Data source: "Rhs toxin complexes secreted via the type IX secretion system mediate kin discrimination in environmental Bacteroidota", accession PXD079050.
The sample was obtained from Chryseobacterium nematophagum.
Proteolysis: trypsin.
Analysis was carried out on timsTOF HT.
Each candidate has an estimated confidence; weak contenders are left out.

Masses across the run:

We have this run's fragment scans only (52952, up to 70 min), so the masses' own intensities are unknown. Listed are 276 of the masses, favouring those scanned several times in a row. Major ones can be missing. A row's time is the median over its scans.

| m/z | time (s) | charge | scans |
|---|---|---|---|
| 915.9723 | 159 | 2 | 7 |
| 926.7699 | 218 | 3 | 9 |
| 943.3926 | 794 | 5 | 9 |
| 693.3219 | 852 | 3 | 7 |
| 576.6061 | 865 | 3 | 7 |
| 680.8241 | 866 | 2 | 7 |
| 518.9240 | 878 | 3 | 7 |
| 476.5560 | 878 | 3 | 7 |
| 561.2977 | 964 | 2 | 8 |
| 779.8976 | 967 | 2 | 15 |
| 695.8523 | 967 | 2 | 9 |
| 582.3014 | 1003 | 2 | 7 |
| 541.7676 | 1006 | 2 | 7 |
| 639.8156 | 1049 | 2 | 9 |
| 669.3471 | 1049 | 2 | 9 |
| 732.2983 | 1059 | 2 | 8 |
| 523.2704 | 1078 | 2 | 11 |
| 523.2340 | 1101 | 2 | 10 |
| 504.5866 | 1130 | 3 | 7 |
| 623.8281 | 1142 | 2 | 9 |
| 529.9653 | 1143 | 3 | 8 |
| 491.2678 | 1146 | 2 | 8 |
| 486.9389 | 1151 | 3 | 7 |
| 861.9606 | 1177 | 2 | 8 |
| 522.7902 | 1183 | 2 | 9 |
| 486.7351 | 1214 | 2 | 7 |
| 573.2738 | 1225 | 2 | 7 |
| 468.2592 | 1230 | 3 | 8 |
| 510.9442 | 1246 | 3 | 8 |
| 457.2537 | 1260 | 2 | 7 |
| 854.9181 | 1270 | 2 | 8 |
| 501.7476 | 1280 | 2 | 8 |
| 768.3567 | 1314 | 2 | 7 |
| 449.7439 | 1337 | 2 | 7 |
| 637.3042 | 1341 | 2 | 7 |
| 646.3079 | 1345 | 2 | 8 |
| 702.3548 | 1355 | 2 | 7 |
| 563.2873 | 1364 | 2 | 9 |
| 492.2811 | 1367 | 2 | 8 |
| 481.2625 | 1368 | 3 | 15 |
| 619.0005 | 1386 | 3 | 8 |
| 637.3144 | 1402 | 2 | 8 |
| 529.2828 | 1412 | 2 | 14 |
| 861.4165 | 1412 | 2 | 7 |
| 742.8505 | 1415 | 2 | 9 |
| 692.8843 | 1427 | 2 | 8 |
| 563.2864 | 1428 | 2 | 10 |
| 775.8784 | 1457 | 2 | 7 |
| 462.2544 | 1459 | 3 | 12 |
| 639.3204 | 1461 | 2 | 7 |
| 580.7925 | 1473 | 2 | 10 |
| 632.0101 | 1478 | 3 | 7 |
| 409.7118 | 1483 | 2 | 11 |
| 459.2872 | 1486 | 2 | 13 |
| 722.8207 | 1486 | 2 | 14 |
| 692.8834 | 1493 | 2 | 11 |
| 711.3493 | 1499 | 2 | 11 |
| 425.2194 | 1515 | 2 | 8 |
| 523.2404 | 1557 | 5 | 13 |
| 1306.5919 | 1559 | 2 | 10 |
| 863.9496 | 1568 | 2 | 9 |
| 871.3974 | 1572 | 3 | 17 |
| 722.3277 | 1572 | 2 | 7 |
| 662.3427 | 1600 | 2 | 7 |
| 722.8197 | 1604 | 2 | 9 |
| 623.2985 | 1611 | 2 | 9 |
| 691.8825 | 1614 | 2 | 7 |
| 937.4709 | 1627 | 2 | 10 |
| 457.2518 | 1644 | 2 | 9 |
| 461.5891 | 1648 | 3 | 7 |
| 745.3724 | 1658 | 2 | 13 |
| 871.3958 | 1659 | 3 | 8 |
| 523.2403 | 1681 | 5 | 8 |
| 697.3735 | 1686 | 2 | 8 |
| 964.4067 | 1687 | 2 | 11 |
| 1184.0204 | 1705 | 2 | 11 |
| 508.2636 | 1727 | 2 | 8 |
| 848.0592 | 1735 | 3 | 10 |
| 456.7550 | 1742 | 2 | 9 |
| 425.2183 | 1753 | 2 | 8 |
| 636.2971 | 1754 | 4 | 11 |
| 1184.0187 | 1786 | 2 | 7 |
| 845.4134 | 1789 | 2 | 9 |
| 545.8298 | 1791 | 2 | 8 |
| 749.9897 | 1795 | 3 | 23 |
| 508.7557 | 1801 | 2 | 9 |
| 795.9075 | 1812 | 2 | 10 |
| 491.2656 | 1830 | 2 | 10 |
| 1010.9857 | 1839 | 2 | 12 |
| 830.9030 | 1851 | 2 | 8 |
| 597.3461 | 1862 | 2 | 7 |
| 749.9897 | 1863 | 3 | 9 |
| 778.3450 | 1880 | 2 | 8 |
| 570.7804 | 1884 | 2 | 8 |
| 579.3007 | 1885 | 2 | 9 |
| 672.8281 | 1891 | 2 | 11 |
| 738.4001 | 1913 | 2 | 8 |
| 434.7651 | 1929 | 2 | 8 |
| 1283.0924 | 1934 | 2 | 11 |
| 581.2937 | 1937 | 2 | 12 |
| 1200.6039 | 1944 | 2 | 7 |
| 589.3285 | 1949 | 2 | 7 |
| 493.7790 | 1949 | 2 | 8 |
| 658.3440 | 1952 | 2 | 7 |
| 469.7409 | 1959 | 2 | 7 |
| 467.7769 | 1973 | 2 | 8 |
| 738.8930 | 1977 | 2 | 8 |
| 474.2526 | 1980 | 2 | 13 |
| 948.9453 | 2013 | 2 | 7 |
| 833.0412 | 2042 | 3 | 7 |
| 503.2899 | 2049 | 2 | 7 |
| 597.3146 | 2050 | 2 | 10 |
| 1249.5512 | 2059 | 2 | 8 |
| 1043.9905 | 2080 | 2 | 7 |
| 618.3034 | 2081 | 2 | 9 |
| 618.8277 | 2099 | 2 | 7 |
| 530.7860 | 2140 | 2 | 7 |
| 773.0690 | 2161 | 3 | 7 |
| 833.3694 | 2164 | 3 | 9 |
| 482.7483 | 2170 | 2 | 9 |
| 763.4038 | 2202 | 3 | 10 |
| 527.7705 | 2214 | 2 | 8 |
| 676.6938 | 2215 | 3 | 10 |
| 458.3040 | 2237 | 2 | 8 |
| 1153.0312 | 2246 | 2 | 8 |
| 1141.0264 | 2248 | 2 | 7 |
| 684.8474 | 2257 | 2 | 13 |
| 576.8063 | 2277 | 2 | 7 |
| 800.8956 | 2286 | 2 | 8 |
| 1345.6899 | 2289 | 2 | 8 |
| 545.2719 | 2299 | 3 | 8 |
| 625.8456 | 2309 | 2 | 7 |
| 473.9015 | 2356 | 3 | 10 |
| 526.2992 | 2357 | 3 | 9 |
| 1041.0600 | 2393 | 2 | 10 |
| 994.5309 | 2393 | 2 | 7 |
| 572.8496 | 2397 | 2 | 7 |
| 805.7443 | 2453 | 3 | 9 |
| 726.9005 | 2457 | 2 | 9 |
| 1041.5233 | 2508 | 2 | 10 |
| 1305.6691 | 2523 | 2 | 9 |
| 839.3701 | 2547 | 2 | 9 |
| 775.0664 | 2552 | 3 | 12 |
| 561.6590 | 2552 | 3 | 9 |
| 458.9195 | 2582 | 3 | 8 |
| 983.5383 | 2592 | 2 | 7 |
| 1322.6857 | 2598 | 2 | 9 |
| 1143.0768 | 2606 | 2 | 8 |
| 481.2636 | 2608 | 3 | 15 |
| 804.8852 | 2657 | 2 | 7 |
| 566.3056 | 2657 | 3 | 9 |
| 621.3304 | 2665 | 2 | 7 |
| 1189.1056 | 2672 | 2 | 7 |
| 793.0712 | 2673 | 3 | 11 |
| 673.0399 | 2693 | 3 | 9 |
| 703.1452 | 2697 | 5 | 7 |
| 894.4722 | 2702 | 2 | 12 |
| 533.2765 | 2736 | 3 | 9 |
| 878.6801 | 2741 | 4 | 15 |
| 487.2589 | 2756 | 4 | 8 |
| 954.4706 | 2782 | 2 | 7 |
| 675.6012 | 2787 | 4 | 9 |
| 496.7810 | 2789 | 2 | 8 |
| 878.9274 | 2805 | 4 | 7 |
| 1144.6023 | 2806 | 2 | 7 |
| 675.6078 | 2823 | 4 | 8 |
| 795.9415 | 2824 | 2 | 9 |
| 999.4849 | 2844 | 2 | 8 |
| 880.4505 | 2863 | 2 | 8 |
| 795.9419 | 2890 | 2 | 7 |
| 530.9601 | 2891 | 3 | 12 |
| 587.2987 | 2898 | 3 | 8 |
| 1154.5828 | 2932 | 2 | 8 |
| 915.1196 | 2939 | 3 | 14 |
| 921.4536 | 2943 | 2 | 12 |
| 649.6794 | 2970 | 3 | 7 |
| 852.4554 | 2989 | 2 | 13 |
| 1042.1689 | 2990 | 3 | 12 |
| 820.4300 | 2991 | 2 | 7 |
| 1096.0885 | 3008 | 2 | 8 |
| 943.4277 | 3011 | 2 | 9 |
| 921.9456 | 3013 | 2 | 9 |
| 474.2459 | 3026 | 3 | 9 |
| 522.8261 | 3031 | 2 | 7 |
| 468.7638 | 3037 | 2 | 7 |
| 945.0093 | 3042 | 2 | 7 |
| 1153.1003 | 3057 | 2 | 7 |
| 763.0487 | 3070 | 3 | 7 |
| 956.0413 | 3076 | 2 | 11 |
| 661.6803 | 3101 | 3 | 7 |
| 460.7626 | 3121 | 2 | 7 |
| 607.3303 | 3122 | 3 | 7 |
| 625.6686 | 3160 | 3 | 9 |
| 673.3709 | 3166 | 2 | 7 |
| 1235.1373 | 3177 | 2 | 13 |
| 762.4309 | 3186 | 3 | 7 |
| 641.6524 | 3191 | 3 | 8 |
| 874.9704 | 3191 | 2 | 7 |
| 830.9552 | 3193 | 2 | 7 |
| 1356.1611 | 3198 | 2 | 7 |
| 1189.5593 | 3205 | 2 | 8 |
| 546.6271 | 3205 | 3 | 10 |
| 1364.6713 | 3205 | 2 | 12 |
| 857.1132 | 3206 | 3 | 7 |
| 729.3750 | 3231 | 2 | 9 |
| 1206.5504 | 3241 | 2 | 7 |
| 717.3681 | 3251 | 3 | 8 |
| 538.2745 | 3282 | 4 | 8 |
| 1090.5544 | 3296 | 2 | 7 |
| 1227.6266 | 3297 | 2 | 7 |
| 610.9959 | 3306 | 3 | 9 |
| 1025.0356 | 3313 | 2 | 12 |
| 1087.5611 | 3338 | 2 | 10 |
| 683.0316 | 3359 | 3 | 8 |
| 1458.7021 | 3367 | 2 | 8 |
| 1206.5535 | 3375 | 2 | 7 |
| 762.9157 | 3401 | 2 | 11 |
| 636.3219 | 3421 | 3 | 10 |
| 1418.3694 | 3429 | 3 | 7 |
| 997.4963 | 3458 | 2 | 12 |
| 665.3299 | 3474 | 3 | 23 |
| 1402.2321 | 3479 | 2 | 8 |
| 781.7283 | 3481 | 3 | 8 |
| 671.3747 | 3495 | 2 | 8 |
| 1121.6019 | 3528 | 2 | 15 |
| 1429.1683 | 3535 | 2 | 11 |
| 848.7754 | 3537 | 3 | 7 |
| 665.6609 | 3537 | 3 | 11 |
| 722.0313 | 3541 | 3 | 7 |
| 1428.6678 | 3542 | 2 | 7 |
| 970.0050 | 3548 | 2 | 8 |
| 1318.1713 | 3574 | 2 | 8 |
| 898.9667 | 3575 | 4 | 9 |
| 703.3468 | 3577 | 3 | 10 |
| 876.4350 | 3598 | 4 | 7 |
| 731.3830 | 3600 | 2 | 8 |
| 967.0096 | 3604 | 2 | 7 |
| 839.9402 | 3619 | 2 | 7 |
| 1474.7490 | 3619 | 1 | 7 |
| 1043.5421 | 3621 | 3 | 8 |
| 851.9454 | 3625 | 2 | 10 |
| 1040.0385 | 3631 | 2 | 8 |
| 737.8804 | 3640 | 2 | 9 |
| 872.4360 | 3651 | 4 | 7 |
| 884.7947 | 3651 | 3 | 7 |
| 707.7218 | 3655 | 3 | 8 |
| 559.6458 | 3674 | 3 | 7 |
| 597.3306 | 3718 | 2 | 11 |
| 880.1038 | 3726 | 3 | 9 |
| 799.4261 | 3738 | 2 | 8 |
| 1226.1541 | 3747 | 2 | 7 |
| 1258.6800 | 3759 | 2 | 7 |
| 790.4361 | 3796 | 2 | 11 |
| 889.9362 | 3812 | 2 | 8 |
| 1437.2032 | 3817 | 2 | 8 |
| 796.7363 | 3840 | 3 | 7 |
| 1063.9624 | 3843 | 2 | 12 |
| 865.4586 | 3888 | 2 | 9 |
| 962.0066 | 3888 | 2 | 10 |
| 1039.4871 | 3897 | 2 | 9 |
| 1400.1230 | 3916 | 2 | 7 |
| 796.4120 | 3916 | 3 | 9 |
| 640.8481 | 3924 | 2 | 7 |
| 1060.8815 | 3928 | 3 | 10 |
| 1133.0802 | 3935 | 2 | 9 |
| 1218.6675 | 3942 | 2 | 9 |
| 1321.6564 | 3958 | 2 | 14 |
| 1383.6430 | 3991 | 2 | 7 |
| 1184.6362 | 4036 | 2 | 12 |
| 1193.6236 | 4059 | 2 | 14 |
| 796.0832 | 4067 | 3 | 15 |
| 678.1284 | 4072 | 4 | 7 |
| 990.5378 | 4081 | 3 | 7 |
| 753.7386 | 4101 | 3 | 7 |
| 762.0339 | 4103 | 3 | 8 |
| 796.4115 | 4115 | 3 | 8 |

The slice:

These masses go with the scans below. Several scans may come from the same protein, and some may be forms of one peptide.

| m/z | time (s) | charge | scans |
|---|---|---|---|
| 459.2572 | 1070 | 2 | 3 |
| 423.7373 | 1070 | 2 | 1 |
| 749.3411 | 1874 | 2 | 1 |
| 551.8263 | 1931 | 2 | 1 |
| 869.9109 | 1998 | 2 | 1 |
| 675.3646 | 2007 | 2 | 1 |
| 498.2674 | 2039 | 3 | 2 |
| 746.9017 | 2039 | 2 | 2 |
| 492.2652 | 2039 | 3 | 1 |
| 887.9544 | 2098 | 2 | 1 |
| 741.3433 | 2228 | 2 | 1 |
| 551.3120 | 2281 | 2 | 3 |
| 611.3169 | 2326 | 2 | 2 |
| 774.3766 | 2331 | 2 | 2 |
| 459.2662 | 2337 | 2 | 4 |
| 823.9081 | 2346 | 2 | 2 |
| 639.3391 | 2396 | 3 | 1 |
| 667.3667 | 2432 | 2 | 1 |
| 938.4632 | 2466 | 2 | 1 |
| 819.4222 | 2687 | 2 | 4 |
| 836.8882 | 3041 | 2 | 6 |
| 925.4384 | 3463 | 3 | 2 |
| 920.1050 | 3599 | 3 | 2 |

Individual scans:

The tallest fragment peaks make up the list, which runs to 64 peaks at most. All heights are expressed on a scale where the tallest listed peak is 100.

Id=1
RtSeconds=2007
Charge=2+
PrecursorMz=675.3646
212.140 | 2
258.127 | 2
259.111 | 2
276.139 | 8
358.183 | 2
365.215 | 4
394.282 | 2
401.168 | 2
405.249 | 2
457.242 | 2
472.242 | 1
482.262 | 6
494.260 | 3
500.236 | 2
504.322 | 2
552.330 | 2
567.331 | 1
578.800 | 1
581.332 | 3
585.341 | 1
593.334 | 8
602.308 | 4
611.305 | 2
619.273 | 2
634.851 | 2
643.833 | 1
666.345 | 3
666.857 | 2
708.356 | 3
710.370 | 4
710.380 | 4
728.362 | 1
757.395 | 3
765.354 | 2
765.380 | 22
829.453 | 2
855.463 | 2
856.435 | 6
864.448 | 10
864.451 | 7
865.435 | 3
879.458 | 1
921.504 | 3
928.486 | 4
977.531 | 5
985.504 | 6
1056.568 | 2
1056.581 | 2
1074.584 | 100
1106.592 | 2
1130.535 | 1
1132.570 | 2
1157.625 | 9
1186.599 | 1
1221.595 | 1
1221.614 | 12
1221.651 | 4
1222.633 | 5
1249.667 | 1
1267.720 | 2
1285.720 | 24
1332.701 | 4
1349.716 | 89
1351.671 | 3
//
Candidate: KM(ox)PLVGDVEFAK
Certainty: firm, 99%
Alternatives: none in contention
Source protein: 3-phosphoglycerate dehydrogenase (D1632_09050, A0A3M7LE32)
Marked peaks: y10+ (1074.58) | precursor+ (1349.72) | y7+ (765.38) | y11+ (1221.61) | y8+ (864.45) | y11-CH4SO+ (1157.63) | y5+ (593.33) | b2+ (276.14) | int PLVGD (482.26) | b9+ (985.50) | y9+ (977.53) | b11++ (602.31) | y3+ (365.22) | y6+ (708.36) | b7+ (757.40) | int PLVGDV (581.33) | y4+ (494.26) | b9-CH4SO+ (921.50) | b2-H2O+ (258.13) | b2-NH3+ (259.11) | b2-CH4SO+ (212.14) | b10+ (1132.57) | int GDVE (401.17) | y10-H2O+ (1056.57) | b5+ (585.34) | b5-H2O+ (567.33)

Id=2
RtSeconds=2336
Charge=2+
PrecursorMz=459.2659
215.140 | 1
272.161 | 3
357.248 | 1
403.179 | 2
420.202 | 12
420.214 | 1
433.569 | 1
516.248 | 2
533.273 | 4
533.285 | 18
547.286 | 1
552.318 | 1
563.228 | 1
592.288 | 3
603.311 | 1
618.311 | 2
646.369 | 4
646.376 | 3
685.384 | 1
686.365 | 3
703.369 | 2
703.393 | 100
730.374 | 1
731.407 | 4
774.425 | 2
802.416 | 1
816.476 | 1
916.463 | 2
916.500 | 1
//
Candidate: TIGIIGMGR
Certainty: firm, 99%
Alternatives: none in contention
Source protein: 3-phosphoglycerate dehydrogenase (D1632_09050, A0A3M7LE32)
Marked peaks: y7+ (703.39) | y5+ (533.29) | y4+ (420.20) | y6+ (646.37) | b3+ (272.16) | y7-NH3+ (686.37) | y4-NH3+ (403.18) | y8+ (816.48) | b2+ (215.14)

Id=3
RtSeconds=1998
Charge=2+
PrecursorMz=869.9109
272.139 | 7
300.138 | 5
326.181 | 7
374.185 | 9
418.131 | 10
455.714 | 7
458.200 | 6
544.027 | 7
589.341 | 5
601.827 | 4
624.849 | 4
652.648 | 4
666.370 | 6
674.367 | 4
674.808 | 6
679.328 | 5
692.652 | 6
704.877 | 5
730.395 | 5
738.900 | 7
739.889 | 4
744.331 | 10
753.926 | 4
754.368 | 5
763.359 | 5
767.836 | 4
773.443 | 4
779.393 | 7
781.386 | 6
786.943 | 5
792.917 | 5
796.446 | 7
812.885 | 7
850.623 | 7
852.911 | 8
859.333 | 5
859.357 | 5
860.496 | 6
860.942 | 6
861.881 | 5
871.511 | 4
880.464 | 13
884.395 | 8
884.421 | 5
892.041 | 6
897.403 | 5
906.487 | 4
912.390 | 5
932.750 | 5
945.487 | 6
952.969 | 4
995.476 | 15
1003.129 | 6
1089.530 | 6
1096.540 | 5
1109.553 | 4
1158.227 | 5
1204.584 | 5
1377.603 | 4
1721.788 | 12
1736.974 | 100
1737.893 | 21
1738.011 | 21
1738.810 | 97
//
Candidate: GGVGMDNIDVDYAREK
Certainty: good, 90%
Alternatives: none in contention
Source protein: 3-phosphoglycerate dehydrogenase (D1632_09050, A0A3M7LE32)
Marked peaks: precursor+ (1738.81) | y8+ (995.48) | y7+ (880.46) | b8+ (744.33) | y14++ (812.89) | y5+ (666.37) | y6+ (781.39) | y13++ (763.36) | b9+ (859.36) | y10-H2O+ (1204.58)

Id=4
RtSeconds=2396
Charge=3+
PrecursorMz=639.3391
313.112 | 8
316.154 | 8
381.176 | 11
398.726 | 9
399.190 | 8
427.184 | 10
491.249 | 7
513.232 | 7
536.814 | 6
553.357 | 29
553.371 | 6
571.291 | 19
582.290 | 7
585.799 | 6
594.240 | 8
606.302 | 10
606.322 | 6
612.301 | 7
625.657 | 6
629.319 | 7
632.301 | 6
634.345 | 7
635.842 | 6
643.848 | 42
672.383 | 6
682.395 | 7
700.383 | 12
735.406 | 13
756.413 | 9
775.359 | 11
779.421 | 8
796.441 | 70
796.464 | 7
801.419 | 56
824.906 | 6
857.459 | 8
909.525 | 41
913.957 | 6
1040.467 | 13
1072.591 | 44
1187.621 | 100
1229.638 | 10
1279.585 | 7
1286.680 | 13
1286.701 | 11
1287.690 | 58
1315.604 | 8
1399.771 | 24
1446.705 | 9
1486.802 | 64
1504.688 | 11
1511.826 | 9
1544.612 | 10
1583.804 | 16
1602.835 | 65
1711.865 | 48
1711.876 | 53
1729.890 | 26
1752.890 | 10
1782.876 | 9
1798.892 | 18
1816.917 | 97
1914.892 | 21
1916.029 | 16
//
Candidate: VSQDSLVDYINEHKIR
Certainty: firm, 99%
Alternatives: none in contention
Source protein: 3-phosphoglycerate dehydrogenase (D1632_09050, A0A3M7LE32)
Marked peaks: y9+ (1187.62) | y15+ (1816.92) | y6+ (796.44) | y12+ (1486.80) | y13++ (801.42) | y14-H2O+ (1711.88) | y8+ (1072.59) | y10++ (643.85) | y7+ (909.53) | y4+ (553.36) | y14+ (1729.89) | y11+ (1399.77) | y15-H2O+ (1798.89) | y13-H2O+ (1583.80) | y10+ (1286.68) | y11++ (700.38) | y6++ (398.73) | y6-NH3+ (779.42) | int LVDY (491.25) | b6-H2O+ (612.30) | y5+ (682.40) | y9-NH3++ (585.80)

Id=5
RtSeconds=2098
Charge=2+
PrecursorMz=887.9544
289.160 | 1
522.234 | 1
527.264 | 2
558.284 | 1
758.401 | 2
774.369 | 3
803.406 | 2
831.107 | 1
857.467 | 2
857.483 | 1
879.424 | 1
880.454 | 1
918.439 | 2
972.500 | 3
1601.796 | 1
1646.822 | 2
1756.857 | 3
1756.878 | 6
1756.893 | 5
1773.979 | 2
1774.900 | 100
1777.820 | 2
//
Candidate: KVSQDSLVDYINEHK
Certainty: good, 90%
Alternatives: none in contention
Source protein: 3-phosphoglycerate dehydrogenase (D1632_09050, A0A3M7LE32)
Marked peaks: precursor+ (1774.90) | y13++ (774.37) | b9+ (972.50) | b7+ (758.40) | y6+ (803.41) | y4+ (527.26) | y7+ (918.44) | y14+ (1646.82) | b8+ (857.47) | precursor-NH3++ (879.42) | b5+ (558.28)

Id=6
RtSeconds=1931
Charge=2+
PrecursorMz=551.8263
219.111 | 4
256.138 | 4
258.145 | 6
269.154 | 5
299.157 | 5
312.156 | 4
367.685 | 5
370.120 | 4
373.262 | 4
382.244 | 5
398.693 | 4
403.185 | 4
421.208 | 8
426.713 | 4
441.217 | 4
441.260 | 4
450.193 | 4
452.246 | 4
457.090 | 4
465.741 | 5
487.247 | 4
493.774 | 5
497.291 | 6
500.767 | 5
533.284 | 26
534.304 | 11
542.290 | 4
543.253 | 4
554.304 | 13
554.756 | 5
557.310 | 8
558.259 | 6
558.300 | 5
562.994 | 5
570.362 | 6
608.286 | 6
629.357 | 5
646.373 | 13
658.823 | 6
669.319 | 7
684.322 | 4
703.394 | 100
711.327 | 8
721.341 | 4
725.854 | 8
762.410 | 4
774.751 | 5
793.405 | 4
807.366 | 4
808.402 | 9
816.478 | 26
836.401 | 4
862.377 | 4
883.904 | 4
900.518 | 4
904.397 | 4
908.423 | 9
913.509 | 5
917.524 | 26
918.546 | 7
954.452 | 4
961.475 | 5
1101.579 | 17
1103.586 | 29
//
Against scan 2, the neutral mass is about 185.12 Da heavier. Shared peaks include scan 2's y5+, y6+, y7+ and y8+.
Candidate: GKTIGIIGMGR
Certainty: firm, 99%
Alternatives: none in contention
Source protein: 3-phosphoglycerate dehydrogenase (D1632_09050, A0A3M7LE32)
Marked peaks: y7+ (703.39) | y9+ (917.52) | y8+ (816.48) | y5+ (533.28) | y6+ (646.37) | b6+ (570.36) | b4-H2O+ (382.24)

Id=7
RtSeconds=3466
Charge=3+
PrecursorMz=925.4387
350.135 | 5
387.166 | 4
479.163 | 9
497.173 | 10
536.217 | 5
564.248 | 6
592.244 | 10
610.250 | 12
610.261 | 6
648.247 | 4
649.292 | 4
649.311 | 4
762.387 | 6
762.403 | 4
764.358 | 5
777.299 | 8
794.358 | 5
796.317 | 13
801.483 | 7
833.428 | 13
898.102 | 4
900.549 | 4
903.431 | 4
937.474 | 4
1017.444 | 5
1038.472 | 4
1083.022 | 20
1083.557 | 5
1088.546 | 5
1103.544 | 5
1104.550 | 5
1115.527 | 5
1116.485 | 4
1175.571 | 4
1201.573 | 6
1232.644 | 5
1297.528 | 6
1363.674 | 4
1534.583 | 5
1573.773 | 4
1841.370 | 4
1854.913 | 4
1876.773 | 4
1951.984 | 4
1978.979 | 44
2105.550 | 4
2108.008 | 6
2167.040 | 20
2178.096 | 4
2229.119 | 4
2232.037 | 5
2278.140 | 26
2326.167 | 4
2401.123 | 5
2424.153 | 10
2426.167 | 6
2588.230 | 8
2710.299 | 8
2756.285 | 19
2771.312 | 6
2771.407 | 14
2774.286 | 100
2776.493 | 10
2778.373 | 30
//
Candidate: EGYM(ox)IGEPEFEIMKDGVAIINC(cam)SR
Certainty: firm, 99%
Alternatives: none in contention
Source protein: 3-phosphoglycerate dehydrogenase (D1632_09050, A0A3M7LE32)
Marked peaks: precursor+ (2774.29) | y17+ (1978.98) | y20+ (2278.14) | y19++ (1083.02) | b7+ (796.32) | y7+ (833.43) | b5+ (610.25) | b5-H2O+ (592.24) | b4+ (497.17) | b4-H2O+ (479.16) | y22+ (2588.23) | y6+ (762.39) | y18+ (2108.01) | y11+ (1232.64) | b3+ (350.14) | y10+ (1104.55) | y4+ (536.22) | y5+ (649.31) | y12+ (1363.67)

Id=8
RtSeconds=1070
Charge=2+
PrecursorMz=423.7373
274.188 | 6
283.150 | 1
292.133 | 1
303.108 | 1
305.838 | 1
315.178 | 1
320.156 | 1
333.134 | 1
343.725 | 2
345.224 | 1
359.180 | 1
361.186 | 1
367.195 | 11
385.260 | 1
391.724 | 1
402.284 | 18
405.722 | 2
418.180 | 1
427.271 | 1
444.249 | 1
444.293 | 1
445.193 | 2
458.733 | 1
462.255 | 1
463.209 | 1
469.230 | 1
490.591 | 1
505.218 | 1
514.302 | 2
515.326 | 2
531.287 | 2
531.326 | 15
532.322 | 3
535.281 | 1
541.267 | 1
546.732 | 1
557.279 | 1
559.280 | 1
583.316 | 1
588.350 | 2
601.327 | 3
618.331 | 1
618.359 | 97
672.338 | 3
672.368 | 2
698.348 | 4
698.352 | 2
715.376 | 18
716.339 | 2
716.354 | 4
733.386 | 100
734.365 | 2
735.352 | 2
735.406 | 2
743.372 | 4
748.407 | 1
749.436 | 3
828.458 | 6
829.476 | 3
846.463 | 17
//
Candidate: LDSEKVR
Certainty: firm, 99%
Alternatives: none in contention
Source protein: 3-phosphoglycerate dehydrogenase (D1632_09050, A0A3M7LE32)
Marked peaks: y6+ (733.39) | y5+ (618.36) | y6-H2O+ (715.38) | y3+ (402.28) | y4+ (531.33) | y6++ (367.20) | y2+ (274.19) | y6-NH3+ (716.35) | y5-NH3+ (601.33) | y4-NH3+ (514.30) | b4+ (445.19) | y3-NH3+ (385.26) | int SEKV (444.25)

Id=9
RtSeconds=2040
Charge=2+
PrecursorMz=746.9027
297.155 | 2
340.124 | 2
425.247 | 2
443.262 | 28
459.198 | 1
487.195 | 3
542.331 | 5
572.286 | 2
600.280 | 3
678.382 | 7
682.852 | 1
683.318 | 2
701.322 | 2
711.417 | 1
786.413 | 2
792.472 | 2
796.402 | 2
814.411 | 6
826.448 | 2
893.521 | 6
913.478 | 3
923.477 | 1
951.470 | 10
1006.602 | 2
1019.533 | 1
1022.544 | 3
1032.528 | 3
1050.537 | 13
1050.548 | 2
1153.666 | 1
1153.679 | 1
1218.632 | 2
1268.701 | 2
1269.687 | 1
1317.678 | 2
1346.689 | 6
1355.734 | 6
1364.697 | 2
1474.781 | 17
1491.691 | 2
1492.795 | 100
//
Candidate: HSDFITLHVPAQK
Certainty: firm, 99%
Alternatives: none in contention
Source protein: 3-phosphoglycerate dehydrogenase (D1632_09050, A0A3M7LE32)
Marked peaks: precursor+ (1492.80) | y4+ (443.26) | b9+ (1050.54) | b8+ (951.47) | y8+ (893.52) | y12+ (1355.73) | b7+ (814.41) | b12+ (1346.69) | y5+ (542.33) | b5+ (600.28) | b9-H2O+ (1032.53) | b4+ (487.20) | a9+ (1022.54) | b6+ (701.32) | b6-H2O+ (683.32) | b7-H2O+ (796.40) | a5+ (572.29) | y9+ (1006.60) | y11+ (1268.70) | int PAQ (297.16) | y7+ (792.47) | a7+ (786.41) | b11+ (1218.63) | b3+ (340.12) | a8+ (923.48) | y10+ (1153.68) | a4+ (459.20)

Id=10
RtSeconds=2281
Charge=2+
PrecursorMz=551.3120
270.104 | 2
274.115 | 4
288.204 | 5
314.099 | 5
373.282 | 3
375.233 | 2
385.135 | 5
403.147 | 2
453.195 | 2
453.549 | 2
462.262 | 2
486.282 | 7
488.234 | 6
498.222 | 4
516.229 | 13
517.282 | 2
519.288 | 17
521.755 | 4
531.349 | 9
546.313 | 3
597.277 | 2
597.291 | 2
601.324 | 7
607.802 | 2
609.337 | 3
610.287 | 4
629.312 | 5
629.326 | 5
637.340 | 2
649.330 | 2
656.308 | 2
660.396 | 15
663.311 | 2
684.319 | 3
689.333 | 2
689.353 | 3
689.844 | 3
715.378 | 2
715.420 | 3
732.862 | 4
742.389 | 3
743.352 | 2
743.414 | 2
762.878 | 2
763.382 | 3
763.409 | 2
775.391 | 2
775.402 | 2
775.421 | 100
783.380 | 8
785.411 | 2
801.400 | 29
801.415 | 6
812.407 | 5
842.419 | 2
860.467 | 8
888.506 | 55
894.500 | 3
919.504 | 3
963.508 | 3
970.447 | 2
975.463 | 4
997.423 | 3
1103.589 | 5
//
Candidate: GGVIDESALIK
Certainty: firm, 99%
Alternatives: none in contention
Source protein: 3-phosphoglycerate dehydrogenase (D1632_09050, A0A3M7LE32)
Marked peaks: y7+ (775.42) | y8+ (888.51) | y6+ (660.40) | y5+ (531.35) | y3+ (373.28) | b9+ (842.42) | int DESA (403.15)

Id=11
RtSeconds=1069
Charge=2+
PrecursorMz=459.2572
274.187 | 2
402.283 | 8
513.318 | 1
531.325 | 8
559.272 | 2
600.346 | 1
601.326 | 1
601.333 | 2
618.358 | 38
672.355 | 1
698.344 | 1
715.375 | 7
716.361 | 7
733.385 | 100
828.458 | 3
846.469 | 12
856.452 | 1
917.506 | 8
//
Compared with scan 8, the neutral mass is about 71.04 Da heavier. Recurring here: scan 8's y2+, y3+, y4+, y5+ and y6+.
Candidate: ALDSEKVR
Certainty: firm, 99%
Alternatives: none in contention
Source protein: 3-phosphoglycerate dehydrogenase (D1632_09050, A0A3M7LE32)
Marked peaks: y6+ (733.39) | y5+ (618.36) | y7+ (846.47) | y4+ (531.33) | precursor+ (917.51) | y3+ (402.28) | y6-H2O+ (715.38) | y6-NH3+ (716.36) | y7-H2O+ (828.46) | y5-NH3+ (601.33) | y2+ (274.19) | y5-H2O+ (600.35) | y4-H2O+ (513.32)

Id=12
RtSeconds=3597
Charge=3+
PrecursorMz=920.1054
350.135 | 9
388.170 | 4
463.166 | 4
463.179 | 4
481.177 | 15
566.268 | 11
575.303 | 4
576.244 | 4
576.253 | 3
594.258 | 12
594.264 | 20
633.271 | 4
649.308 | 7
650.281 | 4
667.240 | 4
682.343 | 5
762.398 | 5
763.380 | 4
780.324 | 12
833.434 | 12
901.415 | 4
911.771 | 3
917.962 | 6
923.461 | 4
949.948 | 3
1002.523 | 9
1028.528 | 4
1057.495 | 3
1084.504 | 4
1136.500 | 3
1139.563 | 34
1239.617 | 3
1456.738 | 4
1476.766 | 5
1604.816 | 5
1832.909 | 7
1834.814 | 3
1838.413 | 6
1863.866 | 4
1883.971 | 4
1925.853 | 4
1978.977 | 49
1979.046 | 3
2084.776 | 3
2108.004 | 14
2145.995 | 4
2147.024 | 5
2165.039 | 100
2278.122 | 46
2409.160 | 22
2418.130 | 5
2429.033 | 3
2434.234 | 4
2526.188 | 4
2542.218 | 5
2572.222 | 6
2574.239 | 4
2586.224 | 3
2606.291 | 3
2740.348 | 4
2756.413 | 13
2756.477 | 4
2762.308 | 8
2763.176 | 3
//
Relative to scan 7, this peptide measures about 16.00 Da lighter. Shared peaks include scan 7's b3+, y5+, y6+, y7+, y17+, y18+ and y20+. Shifted by that mass: that scan's b4+ to 481.18, b5+ to 594.26, b7+ to 780.32, y22+ to 2572.22.
Candidate: EGYMIGEPEFEIMKDGVAIINC(cam)SR
Certainty: good, 90%
Alternatives: none in contention
Source protein: 3-phosphoglycerate dehydrogenase (D1632_09050, A0A3M7LE32)
Marked peaks: y19+ (2165.04) | y17+ (1978.98) | y20+ (2278.12) | y20++ (1139.56) | y21+ (2409.16) | b4+ (481.18) | y18+ (2108.00) | y7+ (833.43) | b7+ (780.32) | b5+ (594.26) | a5+ (566.27) | b3+ (350.14) | y5+ (649.31) | y22+ (2572.22) | y6+ (762.40) | y12++ (682.34) | y19-H2O+ (2147.02) | y13+ (1476.77) | b4-H2O+ (463.17) | b6-H2O+ (633.27) | b17+ (1925.85) | b5-H2O+ (576.25)

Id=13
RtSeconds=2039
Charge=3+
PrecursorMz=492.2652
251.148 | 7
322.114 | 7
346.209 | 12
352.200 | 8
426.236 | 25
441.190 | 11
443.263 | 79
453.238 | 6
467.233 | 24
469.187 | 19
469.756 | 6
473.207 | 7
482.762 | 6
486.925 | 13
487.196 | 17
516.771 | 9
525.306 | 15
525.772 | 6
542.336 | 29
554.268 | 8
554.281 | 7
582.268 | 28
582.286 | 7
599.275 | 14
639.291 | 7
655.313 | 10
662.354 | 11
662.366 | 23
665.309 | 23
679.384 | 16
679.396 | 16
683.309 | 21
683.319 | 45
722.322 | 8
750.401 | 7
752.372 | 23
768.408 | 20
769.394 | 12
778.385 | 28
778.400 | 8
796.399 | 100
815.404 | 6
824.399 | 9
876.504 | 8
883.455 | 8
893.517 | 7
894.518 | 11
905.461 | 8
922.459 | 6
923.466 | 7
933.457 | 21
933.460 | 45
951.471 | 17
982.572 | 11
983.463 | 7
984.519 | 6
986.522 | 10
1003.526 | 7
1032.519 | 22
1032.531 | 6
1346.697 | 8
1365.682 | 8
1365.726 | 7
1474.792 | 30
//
Candidate: HS(-h2o)DFITLHVPAQK
Certainty: speculative, 35%
Alternatives: HSD(-h2o)FITLHVPAQK - speculative, 30%; HSDFIT(-h2o)LHVPAQK - speculative, 10%
Source protein: 3-phosphoglycerate dehydrogenase (D1632_09050, A0A3M7LE32), if the peptide is right
Marked peaks (first sequence): b7+ (796.40) | y4+ (443.26) | b6+ (683.32) | precursor+ (1474.79) | y5+ (542.34) | b5+ (582.27) | b7-H2O+ (778.39) | y4-NH3+ (426.24) | b8++ (467.23) | y6-NH3+ (662.37) | b6-H2O+ (665.31) | b8+ (933.46) | a7+ (768.41) | b4+ (469.19) | y6+ (679.38) | y5-NH3+ (525.31) | y3+ (346.21) | a4+ (441.19) | b9++ (516.77) | y8-NH3+ (876.50) | a8+ (905.46) | int TLH (352.20) | y8+ (893.52) | b3+ (322.11) | int LH (251.15) | b9+ (1032.53)

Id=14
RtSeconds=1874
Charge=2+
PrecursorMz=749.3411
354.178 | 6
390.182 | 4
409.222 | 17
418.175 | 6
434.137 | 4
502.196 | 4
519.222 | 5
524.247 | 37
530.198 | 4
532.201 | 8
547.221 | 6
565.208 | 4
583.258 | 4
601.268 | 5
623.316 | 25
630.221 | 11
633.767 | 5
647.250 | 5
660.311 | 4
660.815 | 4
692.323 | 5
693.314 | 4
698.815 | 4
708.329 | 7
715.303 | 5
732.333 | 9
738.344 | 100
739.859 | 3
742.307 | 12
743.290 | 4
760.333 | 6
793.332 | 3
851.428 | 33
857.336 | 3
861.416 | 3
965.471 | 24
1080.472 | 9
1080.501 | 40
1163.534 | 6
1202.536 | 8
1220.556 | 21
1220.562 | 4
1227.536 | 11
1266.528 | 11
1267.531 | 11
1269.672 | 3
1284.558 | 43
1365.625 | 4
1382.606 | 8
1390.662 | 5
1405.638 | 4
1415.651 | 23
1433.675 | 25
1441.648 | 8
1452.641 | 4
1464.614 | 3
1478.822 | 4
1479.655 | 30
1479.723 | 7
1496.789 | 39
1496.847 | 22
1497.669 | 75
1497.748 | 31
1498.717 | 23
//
Candidate: GGVGM(ox)DNIDVDYAR
Certainty: firm, 99%
Alternatives: none in contention
Source protein: 3-phosphoglycerate dehydrogenase (D1632_09050, A0A3M7LE32)
Marked peaks: y6+ (738.34) | precursor+ (1497.67) | y11+ (1284.56) | y9+ (1080.50) | y4+ (524.25) | y7+ (851.43) | y5+ (623.32) | y8+ (965.47) | y3+ (409.22) | y10+ (1227.54) | y11-NH3+ (1267.53) | b7-NH3+ (630.22) | a8+ (732.33) | b5+ (418.18) | y10-CH4SO+ (1163.53) | b5-CH4SO+ (354.18) | b8+ (760.33) | y12++ (692.32) | b7+ (647.25) | int GM(ox)DN (434.14) | y11-CH4SO+ (1220.56) | a5+ (390.18) | y12-H2O+ (1365.63)

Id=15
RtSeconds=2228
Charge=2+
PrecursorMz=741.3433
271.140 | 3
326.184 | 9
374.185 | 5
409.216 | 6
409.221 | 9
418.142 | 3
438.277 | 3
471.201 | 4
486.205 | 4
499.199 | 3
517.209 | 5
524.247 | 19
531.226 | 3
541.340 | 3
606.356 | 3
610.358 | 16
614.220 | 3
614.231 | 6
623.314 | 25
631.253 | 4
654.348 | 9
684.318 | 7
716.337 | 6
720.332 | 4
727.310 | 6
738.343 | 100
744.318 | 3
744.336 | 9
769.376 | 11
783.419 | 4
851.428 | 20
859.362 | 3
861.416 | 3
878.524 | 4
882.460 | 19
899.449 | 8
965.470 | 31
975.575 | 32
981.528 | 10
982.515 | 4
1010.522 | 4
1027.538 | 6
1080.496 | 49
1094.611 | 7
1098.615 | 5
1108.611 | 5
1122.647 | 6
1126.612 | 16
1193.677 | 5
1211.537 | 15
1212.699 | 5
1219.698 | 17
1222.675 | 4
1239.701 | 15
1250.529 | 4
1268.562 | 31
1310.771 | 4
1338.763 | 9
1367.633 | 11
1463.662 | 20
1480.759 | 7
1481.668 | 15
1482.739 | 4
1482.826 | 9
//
Relative to scan 14, the neutral mass is about 16.00 Da lighter. Shared peaks include scan 14's y3+, y4+, y5+, y6+, y7+, y8+ and y9+. Shifted by that mass, divided by the ion's charge: that scan's b7+ to 631.25, b8+ to 744.34, y10+ to 1211.54, y11+ to 1268.56, y12++ to 684.32.
Candidate: GGVGMDNIDVDYAR
Certainty: firm, 99%
Alternatives: none in contention
Source protein: 3-phosphoglycerate dehydrogenase (D1632_09050, A0A3M7LE32)
Marked peaks: y6+ (738.34) | y9+ (1080.50) | y8+ (965.47) | y11+ (1268.56) | y5+ (623.31) | y7+ (851.43) | y4+ (524.25) | precursor+ (1481.67) | y10+ (1211.54) | y12+ (1367.63) | b8+ (744.34) | y3+ (409.22) | y12++ (684.32) | b8-NH3+ (727.31) | a8+ (716.34) | b6+ (517.21) | b7+ (631.25) | y6-H2O+ (720.33) | int GMDN (418.14) | b6-H2O+ (499.20) | b7-NH3+ (614.22) | b9+ (859.36) | b4+ (271.14)

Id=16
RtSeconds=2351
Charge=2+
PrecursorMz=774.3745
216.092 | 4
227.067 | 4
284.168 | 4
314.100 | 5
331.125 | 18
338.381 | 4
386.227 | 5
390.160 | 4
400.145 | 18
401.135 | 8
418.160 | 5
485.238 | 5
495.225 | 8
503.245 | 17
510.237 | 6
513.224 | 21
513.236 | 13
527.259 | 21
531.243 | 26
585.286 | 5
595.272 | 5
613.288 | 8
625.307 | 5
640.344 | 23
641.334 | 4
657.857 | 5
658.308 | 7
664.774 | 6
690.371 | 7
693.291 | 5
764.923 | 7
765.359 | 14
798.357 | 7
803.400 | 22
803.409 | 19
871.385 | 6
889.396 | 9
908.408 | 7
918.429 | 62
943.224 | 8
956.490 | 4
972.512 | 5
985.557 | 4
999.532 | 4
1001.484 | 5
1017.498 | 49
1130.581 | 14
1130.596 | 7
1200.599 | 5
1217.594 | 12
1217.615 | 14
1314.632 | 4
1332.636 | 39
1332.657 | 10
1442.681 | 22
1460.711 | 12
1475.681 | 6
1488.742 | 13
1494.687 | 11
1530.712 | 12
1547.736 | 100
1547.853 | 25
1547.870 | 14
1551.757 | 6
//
Relative to scan 5, this peptide measures about 227.16 Da lighter. The peaks in common include that scan's y4+, y6+ and y7+. Moved by the same mass: scan 5's b5+ to 331.13 (b3+ here), b7+ to 531.24 (b5+ here).
Candidate: SQDSLVDYINEHK
Certainty: firm, 99%
Alternatives: none in contention
Source protein: 3-phosphoglycerate dehydrogenase (D1632_09050, A0A3M7LE32)
Marked peaks: precursor+ (1547.74) | y7+ (918.43) | y8+ (1017.50) | y11+ (1332.64) | b5+ (531.24) | y5+ (640.34) | y12-H2O+ (1442.68) | y4+ (527.26) | y6+ (803.41) | b4-H2O+ (400.15) | b3+ (331.13) | a5+ (503.25) | y9+ (1130.58) | y10+ (1217.62) | precursor-H2O++ (765.36) | b5-H2O+ (513.24) | y12+ (1460.71) | b4-NH3+ (401.14) | b6-NH3+ (613.29) | y11-NH3++ (658.31) | b8+ (908.41) | y4-NH3+ (510.24) | b3-NH3+ (314.10) | b4+ (418.16) | y10-NH3+ (1200.60) | y2+ (284.17) | y11-H2O+ (1314.63) | a4+ (390.16)

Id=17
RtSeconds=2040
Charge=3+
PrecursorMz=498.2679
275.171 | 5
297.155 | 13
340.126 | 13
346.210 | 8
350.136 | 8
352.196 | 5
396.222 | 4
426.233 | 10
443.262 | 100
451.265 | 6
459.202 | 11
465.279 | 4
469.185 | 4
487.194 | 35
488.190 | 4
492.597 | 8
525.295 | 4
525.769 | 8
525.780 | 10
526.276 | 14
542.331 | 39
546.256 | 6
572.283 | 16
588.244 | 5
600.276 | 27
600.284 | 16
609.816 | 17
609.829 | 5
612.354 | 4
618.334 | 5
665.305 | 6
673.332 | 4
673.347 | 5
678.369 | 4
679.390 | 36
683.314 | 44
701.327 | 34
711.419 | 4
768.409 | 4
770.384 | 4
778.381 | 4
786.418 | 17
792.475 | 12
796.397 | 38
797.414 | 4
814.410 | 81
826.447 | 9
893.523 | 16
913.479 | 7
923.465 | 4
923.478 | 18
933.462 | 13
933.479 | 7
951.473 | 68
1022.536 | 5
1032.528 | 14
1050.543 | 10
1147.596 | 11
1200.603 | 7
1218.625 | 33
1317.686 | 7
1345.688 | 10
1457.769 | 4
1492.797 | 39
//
The same neutral mass as scan 9, at another charge and at about the same time. Recurring here: scan 9's b7+, b8+, b9+, b11+, y4+, y5+, y7+ and y8+.
Candidate: HSDFITLHVPAQK
Certainty: firm, 99%
Alternatives: none in contention
Source protein: 3-phosphoglycerate dehydrogenase (D1632_09050, A0A3M7LE32)
Marked peaks: y4+ (443.26) | b7+ (814.41) | b8+ (951.47) | b6-H2O+ (683.31) | y5+ (542.33) | precursor+ (1492.80) | b7-H2O+ (796.40) | y6+ (679.39) | b4+ (487.19) | b6+ (701.33) | b11+ (1218.63) | b5+ (600.28) | a8+ (923.48) | b11++ (609.82) | a7+ (786.42) | a5+ (572.28) | y8+ (893.52) | b9-H2O+ (1032.53) | b8-H2O+ (933.46) | b3+ (340.13) | int PAQ (297.16) | y7+ (792.48) | b10+ (1147.60) | a4+ (459.20) | b9+ (1050.54) | y4-NH3+ (426.23) | precursor-NH3+++ (492.60) | y3+ (346.21) | int SDF (350.14) | b9++ (525.77) | b11-H2O+ (1200.60) | int TLHV (451.27) | y2+ (275.17) | a9+ (1022.54) | int TLH (352.20) | y12++ (678.37) | b4-H2O+ (469.19) | int VPAQ (396.22) | int ITLH (465.28) | a6+ (673.33)

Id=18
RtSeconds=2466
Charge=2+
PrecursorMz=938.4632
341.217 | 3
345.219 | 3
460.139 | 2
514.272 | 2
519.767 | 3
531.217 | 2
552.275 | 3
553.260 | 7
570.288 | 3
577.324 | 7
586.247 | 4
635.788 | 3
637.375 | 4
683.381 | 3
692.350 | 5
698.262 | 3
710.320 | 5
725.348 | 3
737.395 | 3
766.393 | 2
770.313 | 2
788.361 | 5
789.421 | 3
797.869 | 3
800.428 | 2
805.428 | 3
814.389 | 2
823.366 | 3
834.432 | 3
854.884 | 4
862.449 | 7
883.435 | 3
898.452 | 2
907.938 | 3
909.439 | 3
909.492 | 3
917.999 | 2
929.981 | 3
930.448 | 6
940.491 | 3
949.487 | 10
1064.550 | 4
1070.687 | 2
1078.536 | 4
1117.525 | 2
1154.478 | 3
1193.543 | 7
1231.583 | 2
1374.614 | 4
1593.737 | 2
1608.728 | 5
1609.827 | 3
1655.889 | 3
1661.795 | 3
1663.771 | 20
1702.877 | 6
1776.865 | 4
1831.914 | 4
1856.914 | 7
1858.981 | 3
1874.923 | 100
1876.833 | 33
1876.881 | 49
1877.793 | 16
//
Candidate: VLANDGLDQ(deam)SGIDSLTEK
Certainty: firm, 99%
Alternatives: none in contention
Source protein: 3-phosphoglycerate dehydrogenase (D1632_09050, A0A3M7LE32)
Marked peaks: y16+ (1663.77) | y9+ (949.49) | y5+ (577.32) | y8+ (862.45) | y11+ (1193.54) | b6-NH3+ (553.26) | y6+ (692.35) | y15-NH3++ (788.36) | y17+ (1776.87) | y10+ (1078.54) | b6+ (570.29) | b6-H2O+ (552.28) | b7+ (683.38) | y7+ (805.43) | y16-H2O++ (823.37) | b9-H2O+ (909.44)

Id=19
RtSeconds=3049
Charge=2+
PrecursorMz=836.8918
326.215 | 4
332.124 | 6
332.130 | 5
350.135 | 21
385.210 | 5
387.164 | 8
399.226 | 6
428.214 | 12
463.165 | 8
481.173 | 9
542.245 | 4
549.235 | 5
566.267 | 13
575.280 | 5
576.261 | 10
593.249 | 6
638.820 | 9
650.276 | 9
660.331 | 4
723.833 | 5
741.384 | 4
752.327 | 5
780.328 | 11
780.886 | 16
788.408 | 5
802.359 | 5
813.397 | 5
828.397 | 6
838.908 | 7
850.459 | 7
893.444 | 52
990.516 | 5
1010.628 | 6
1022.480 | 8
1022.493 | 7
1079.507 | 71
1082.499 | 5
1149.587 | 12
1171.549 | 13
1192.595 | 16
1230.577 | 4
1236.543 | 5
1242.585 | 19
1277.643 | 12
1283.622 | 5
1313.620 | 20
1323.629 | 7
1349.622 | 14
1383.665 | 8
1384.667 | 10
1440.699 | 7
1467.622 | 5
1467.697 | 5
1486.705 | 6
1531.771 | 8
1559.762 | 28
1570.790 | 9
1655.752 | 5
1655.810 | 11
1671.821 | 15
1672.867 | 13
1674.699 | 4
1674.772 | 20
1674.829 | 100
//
Relative to scan 12, this peptide measures about 1085.53 Da lighter. Recurring here: that scan's b3+, b4+ and b7+. Shifted by that mass: scan 12's y17+ to 893.44 (y7+ here), y18+ to 1022.48 (y8+ here), y19+ to 1079.51 (y9+ here), y20+ to 1192.60 (y10+ here), y21+ to 1323.63 (y11+ here).
Candidate: EGYMIGEPEFEIMK
Certainty: good, 90%
Alternatives: none in contention
Source protein: 3-phosphoglycerate dehydrogenase (D1632_09050, A0A3M7LE32)
Marked peaks: y9+ (1079.51) | y7+ (893.44) | b3+ (350.14) | y10+ (1192.60) | b7+ (780.33) | b4+ (481.17) | b4-H2O+ (463.17) | y8+ (1022.48) | y11+ (1323.63) | b3-H2O+ (332.12) | y12+ (1486.71) | a7+ (752.33)

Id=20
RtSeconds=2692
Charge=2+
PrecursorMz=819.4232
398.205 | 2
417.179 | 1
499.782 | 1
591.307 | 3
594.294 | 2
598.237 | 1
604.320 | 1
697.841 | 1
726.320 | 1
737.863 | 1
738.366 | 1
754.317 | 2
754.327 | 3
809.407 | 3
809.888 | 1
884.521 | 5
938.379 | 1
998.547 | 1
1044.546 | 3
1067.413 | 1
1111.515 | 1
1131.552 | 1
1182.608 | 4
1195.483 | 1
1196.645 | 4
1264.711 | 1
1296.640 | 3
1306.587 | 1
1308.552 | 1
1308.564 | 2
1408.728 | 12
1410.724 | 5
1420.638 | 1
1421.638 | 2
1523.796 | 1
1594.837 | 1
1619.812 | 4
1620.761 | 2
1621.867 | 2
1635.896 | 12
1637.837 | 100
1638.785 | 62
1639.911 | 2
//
Candidate: DIIDHC(cam)PSLEIIGR
Certainty: good, 90%
Alternatives: none in contention
Source protein: 3-phosphoglycerate dehydrogenase (D1632_09050, A0A3M7LE32)
Marked peaks: precursor+ (1637.84) | y8+ (884.52) | y11+ (1296.64) | y10++ (591.31) | y9+ (1044.55) | b6+ (754.32) | b5+ (594.29) | a6+ (726.32) | b7-H2O++ (417.18)

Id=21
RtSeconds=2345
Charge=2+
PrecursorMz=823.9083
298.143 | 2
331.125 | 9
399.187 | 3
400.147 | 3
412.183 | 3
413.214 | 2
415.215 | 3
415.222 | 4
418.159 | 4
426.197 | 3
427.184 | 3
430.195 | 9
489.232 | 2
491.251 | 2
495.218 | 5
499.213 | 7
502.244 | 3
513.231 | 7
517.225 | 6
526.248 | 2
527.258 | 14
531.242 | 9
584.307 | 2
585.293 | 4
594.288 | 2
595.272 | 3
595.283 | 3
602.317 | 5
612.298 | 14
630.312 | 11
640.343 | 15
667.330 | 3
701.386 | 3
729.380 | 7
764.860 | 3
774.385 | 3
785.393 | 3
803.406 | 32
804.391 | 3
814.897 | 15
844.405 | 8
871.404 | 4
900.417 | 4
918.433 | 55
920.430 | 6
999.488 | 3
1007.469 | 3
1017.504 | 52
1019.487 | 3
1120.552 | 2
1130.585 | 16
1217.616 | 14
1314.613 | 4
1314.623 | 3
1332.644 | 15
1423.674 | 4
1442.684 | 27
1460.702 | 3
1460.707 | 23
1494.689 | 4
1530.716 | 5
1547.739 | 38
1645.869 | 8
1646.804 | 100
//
Compared with scan 16, the neutral mass is about 99.07 Da heavier. Shared peaks include that scan's y5+, y6+, y7+, y8+, y9+, y10+, y11+ and y12+. Shifted by that mass: that scan's b3+ to 430.20 (b4+ here), b4+ to 517.23 (b5+ here), b5+ to 630.31 (b6+ here), b8+ to 1007.47 (b9+ here).
Candidate: VSQDSLVDYINEHK
Certainty: firm, 99%
Alternatives: none in contention
Source protein: 3-phosphoglycerate dehydrogenase (D1632_09050, A0A3M7LE32)
Marked peaks: precursor+ (1646.80) | y7+ (918.43) | y8+ (1017.50) | y13+ (1547.74) | y6+ (803.41) | y12-H2O+ (1442.68) | y9+ (1130.59) | y5+ (640.34) | y11+ (1332.64) | precursor-H2O++ (814.90) | y10+ (1217.62) | b6-H2O+ (612.30) | y4+ (527.26) | b6+ (630.31) | int SQD (331.13) | b4+ (430.20) | b8+ (844.41) | b5-H2O+ (499.21) | b7+ (729.38) | b5+ (517.23) | a6+ (602.32) | y13-NH3+ (1530.72) | y7-H2O+ (900.42) | int DSLV (415.22) | int SQDS (418.16) | b9+ (1007.47) | y6-H2O+ (785.39) | b4-H2O+ (412.18) | a7+ (701.39) | y11-H2O+ (1314.62) | y12+ (1460.70) | y8-H2O+ (999.49) | y3+ (413.21) | int LVDY (491.25) | b3-NH3+ (298.14) | a5+ (489.23) | b10+ (1120.55)

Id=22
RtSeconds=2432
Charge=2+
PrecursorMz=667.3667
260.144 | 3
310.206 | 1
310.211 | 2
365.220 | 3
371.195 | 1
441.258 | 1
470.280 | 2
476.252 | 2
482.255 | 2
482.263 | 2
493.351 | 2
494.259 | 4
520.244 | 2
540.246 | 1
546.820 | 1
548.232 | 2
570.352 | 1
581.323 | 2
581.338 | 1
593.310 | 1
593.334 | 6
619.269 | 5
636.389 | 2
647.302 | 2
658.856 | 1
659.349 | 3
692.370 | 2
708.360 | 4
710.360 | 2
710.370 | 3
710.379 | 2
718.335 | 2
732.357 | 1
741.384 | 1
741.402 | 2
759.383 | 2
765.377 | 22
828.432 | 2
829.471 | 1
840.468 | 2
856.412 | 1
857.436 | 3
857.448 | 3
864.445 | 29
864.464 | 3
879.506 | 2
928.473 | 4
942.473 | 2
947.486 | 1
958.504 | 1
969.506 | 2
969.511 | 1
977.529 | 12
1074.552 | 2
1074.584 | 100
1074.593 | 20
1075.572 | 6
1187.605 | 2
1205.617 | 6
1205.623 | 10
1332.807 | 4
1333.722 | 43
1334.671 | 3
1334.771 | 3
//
Compared with scan 1, this peptide measures about 16.00 Da lighter. Recurring here: scan 1's y3+, y4+, y5+, y6+, y7+, y8+, y9+ and y10+. Moved by the same mass: that scan's b2+ to 260.14, b7+ to 741.40, b9+ to 969.51, y11+ to 1205.62.
Candidate: KMPLVGDVEFAK
Certainty: firm, 99%
Alternatives: none in contention
Source protein: 3-phosphoglycerate dehydrogenase (D1632_09050, A0A3M7LE32)
Marked peaks: y10+ (1074.58) | precursor+ (1333.72) | y8+ (864.45) | y7+ (765.38) | y9+ (977.53) | y11+ (1205.62) | y5+ (593.33) | y4+ (494.26) | y6+ (708.36) | y3+ (365.22) | b2+ (260.14) | b4+ (470.28) | int PLVGD (482.26) | b9+ (969.51) | y4-H2O+ (476.25) | b7+ (741.40) | int PLV (310.21) | b11+ (1187.61) | b8+ (840.47) | precursor-NH3++ (658.86) | b7++ (371.20)

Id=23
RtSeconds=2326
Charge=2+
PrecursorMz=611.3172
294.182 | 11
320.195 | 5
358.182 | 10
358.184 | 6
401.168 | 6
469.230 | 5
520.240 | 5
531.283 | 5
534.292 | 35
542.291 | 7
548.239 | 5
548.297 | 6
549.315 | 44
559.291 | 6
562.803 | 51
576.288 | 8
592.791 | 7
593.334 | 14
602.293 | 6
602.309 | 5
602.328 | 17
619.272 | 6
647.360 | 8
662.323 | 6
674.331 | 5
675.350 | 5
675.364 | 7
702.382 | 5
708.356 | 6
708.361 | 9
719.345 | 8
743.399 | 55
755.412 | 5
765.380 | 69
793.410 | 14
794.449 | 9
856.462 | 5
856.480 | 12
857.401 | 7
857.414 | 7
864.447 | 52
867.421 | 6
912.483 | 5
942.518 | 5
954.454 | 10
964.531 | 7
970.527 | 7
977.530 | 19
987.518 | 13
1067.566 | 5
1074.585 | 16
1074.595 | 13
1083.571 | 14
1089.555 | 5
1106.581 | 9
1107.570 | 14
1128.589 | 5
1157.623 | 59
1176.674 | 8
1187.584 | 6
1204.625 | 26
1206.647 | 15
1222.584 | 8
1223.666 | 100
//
Relative to scan 1, this peptide measures about 128.09 Da lighter. Recurring here: scan 1's y5+, y6+, y7+, y8+, y9+ and y10+. Moved by the same mass: that scan's b9+ to 857.40 (b8+ here).
Candidate: M(ox)PLVGDVEFAK
Certainty: firm, 99%
Alternatives: none in contention
Source protein: 3-phosphoglycerate dehydrogenase (D1632_09050, A0A3M7LE32)
Marked peaks: y7+ (765.38) | y8+ (864.45) | y9+ (977.53) | y10+ (1074.59) | y5+ (593.33) | b8-CH4SO+ (793.41) | b3-CH4SO+ (294.18) | b3+ (358.18) | b8+ (857.40) | y6+ (708.36) | int GDVE (401.17) | precursor-H2O++ (602.31)

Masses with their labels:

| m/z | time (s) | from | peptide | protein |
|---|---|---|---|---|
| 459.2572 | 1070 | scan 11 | ALDSEKVR | 3-phosphoglycerate dehydrogenase (A0A3M7LE32) |
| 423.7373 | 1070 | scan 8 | LDSEKVR | 3-phosphoglycerate dehydrogenase (A0A3M7LE32) |
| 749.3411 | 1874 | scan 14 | GGVGM(ox)DNIDVDYAR | 3-phosphoglycerate dehydrogenase (A0A3M7LE32) |
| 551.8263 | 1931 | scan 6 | GKTIGIIGMGR | 3-phosphoglycerate dehydrogenase (A0A3M7LE32) |
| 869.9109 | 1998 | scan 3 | GGVGMDNIDVDYAREK | 3-phosphoglycerate dehydrogenase (A0A3M7LE32) |
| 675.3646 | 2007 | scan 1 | KM(ox)PLVGDVEFAK | 3-phosphoglycerate dehydrogenase (A0A3M7LE32) |
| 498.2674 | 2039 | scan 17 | HSDFITLHVPAQK | 3-phosphoglycerate dehydrogenase (A0A3M7LE32) |
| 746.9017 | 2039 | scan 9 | HSDFITLHVPAQK | 3-phosphoglycerate dehydrogenase (A0A3M7LE32) |
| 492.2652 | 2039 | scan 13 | HS(-h2o)DFITLHVPAQK (only a guess) | 3-phosphoglycerate dehydrogenase (A0A3M7LE32), if the peptide is right |
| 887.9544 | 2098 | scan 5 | KVSQDSLVDYINEHK | 3-phosphoglycerate dehydrogenase (A0A3M7LE32) |
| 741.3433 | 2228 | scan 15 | GGVGMDNIDVDYAR | 3-phosphoglycerate dehydrogenase (A0A3M7LE32) |
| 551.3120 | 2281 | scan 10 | GGVIDESALIK | 3-phosphoglycerate dehydrogenase (A0A3M7LE32) |
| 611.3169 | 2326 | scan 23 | M(ox)PLVGDVEFAK | 3-phosphoglycerate dehydrogenase (A0A3M7LE32) |
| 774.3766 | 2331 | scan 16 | SQDSLVDYINEHK | 3-phosphoglycerate dehydrogenase (A0A3M7LE32) |
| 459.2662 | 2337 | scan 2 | TIGIIGMGR | 3-phosphoglycerate dehydrogenase (A0A3M7LE32) |
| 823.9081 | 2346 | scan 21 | VSQDSLVDYINEHK | 3-phosphoglycerate dehydrogenase (A0A3M7LE32) |
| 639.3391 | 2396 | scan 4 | VSQDSLVDYINEHKIR | 3-phosphoglycerate dehydrogenase (A0A3M7LE32) |
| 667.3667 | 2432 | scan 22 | KMPLVGDVEFAK | 3-phosphoglycerate dehydrogenase (A0A3M7LE32) |
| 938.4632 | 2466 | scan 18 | VLANDGLDQ(deam)SGIDSLTEK | 3-phosphoglycerate dehydrogenase (A0A3M7LE32) |
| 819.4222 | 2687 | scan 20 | DIIDHC(cam)PSLEIIGR | 3-phosphoglycerate dehydrogenase (A0A3M7LE32) |
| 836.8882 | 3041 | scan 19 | EGYMIGEPEFEIMK | 3-phosphoglycerate dehydrogenase (A0A3M7LE32) |
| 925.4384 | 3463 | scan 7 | EGYM(ox)IGEPEFEIMKDGVAIINC(cam)SR | 3-phosphoglycerate dehydrogenase (A0A3M7LE32) |
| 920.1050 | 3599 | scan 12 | EGYMIGEPEFEIMKDGVAIINC(cam)SR | 3-phosphoglycerate dehydrogenase (A0A3M7LE32) |

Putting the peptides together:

- Scans 1, 2, 3, 4, 5, 6, 7, 8, 9, 10, 11, 12, 14, 15, 16, 17, 18, 19, 20, 21, 22 and 23: 18 peptides of 3-phosphoglycerate dehydrogenase (D1632_09050, A0A3M7LE32). These scans cover residues 3-20, 28-44, 57-86, 122-133, 146-156 and 209-264 of its 319 residues. Scan 13 may belong here too.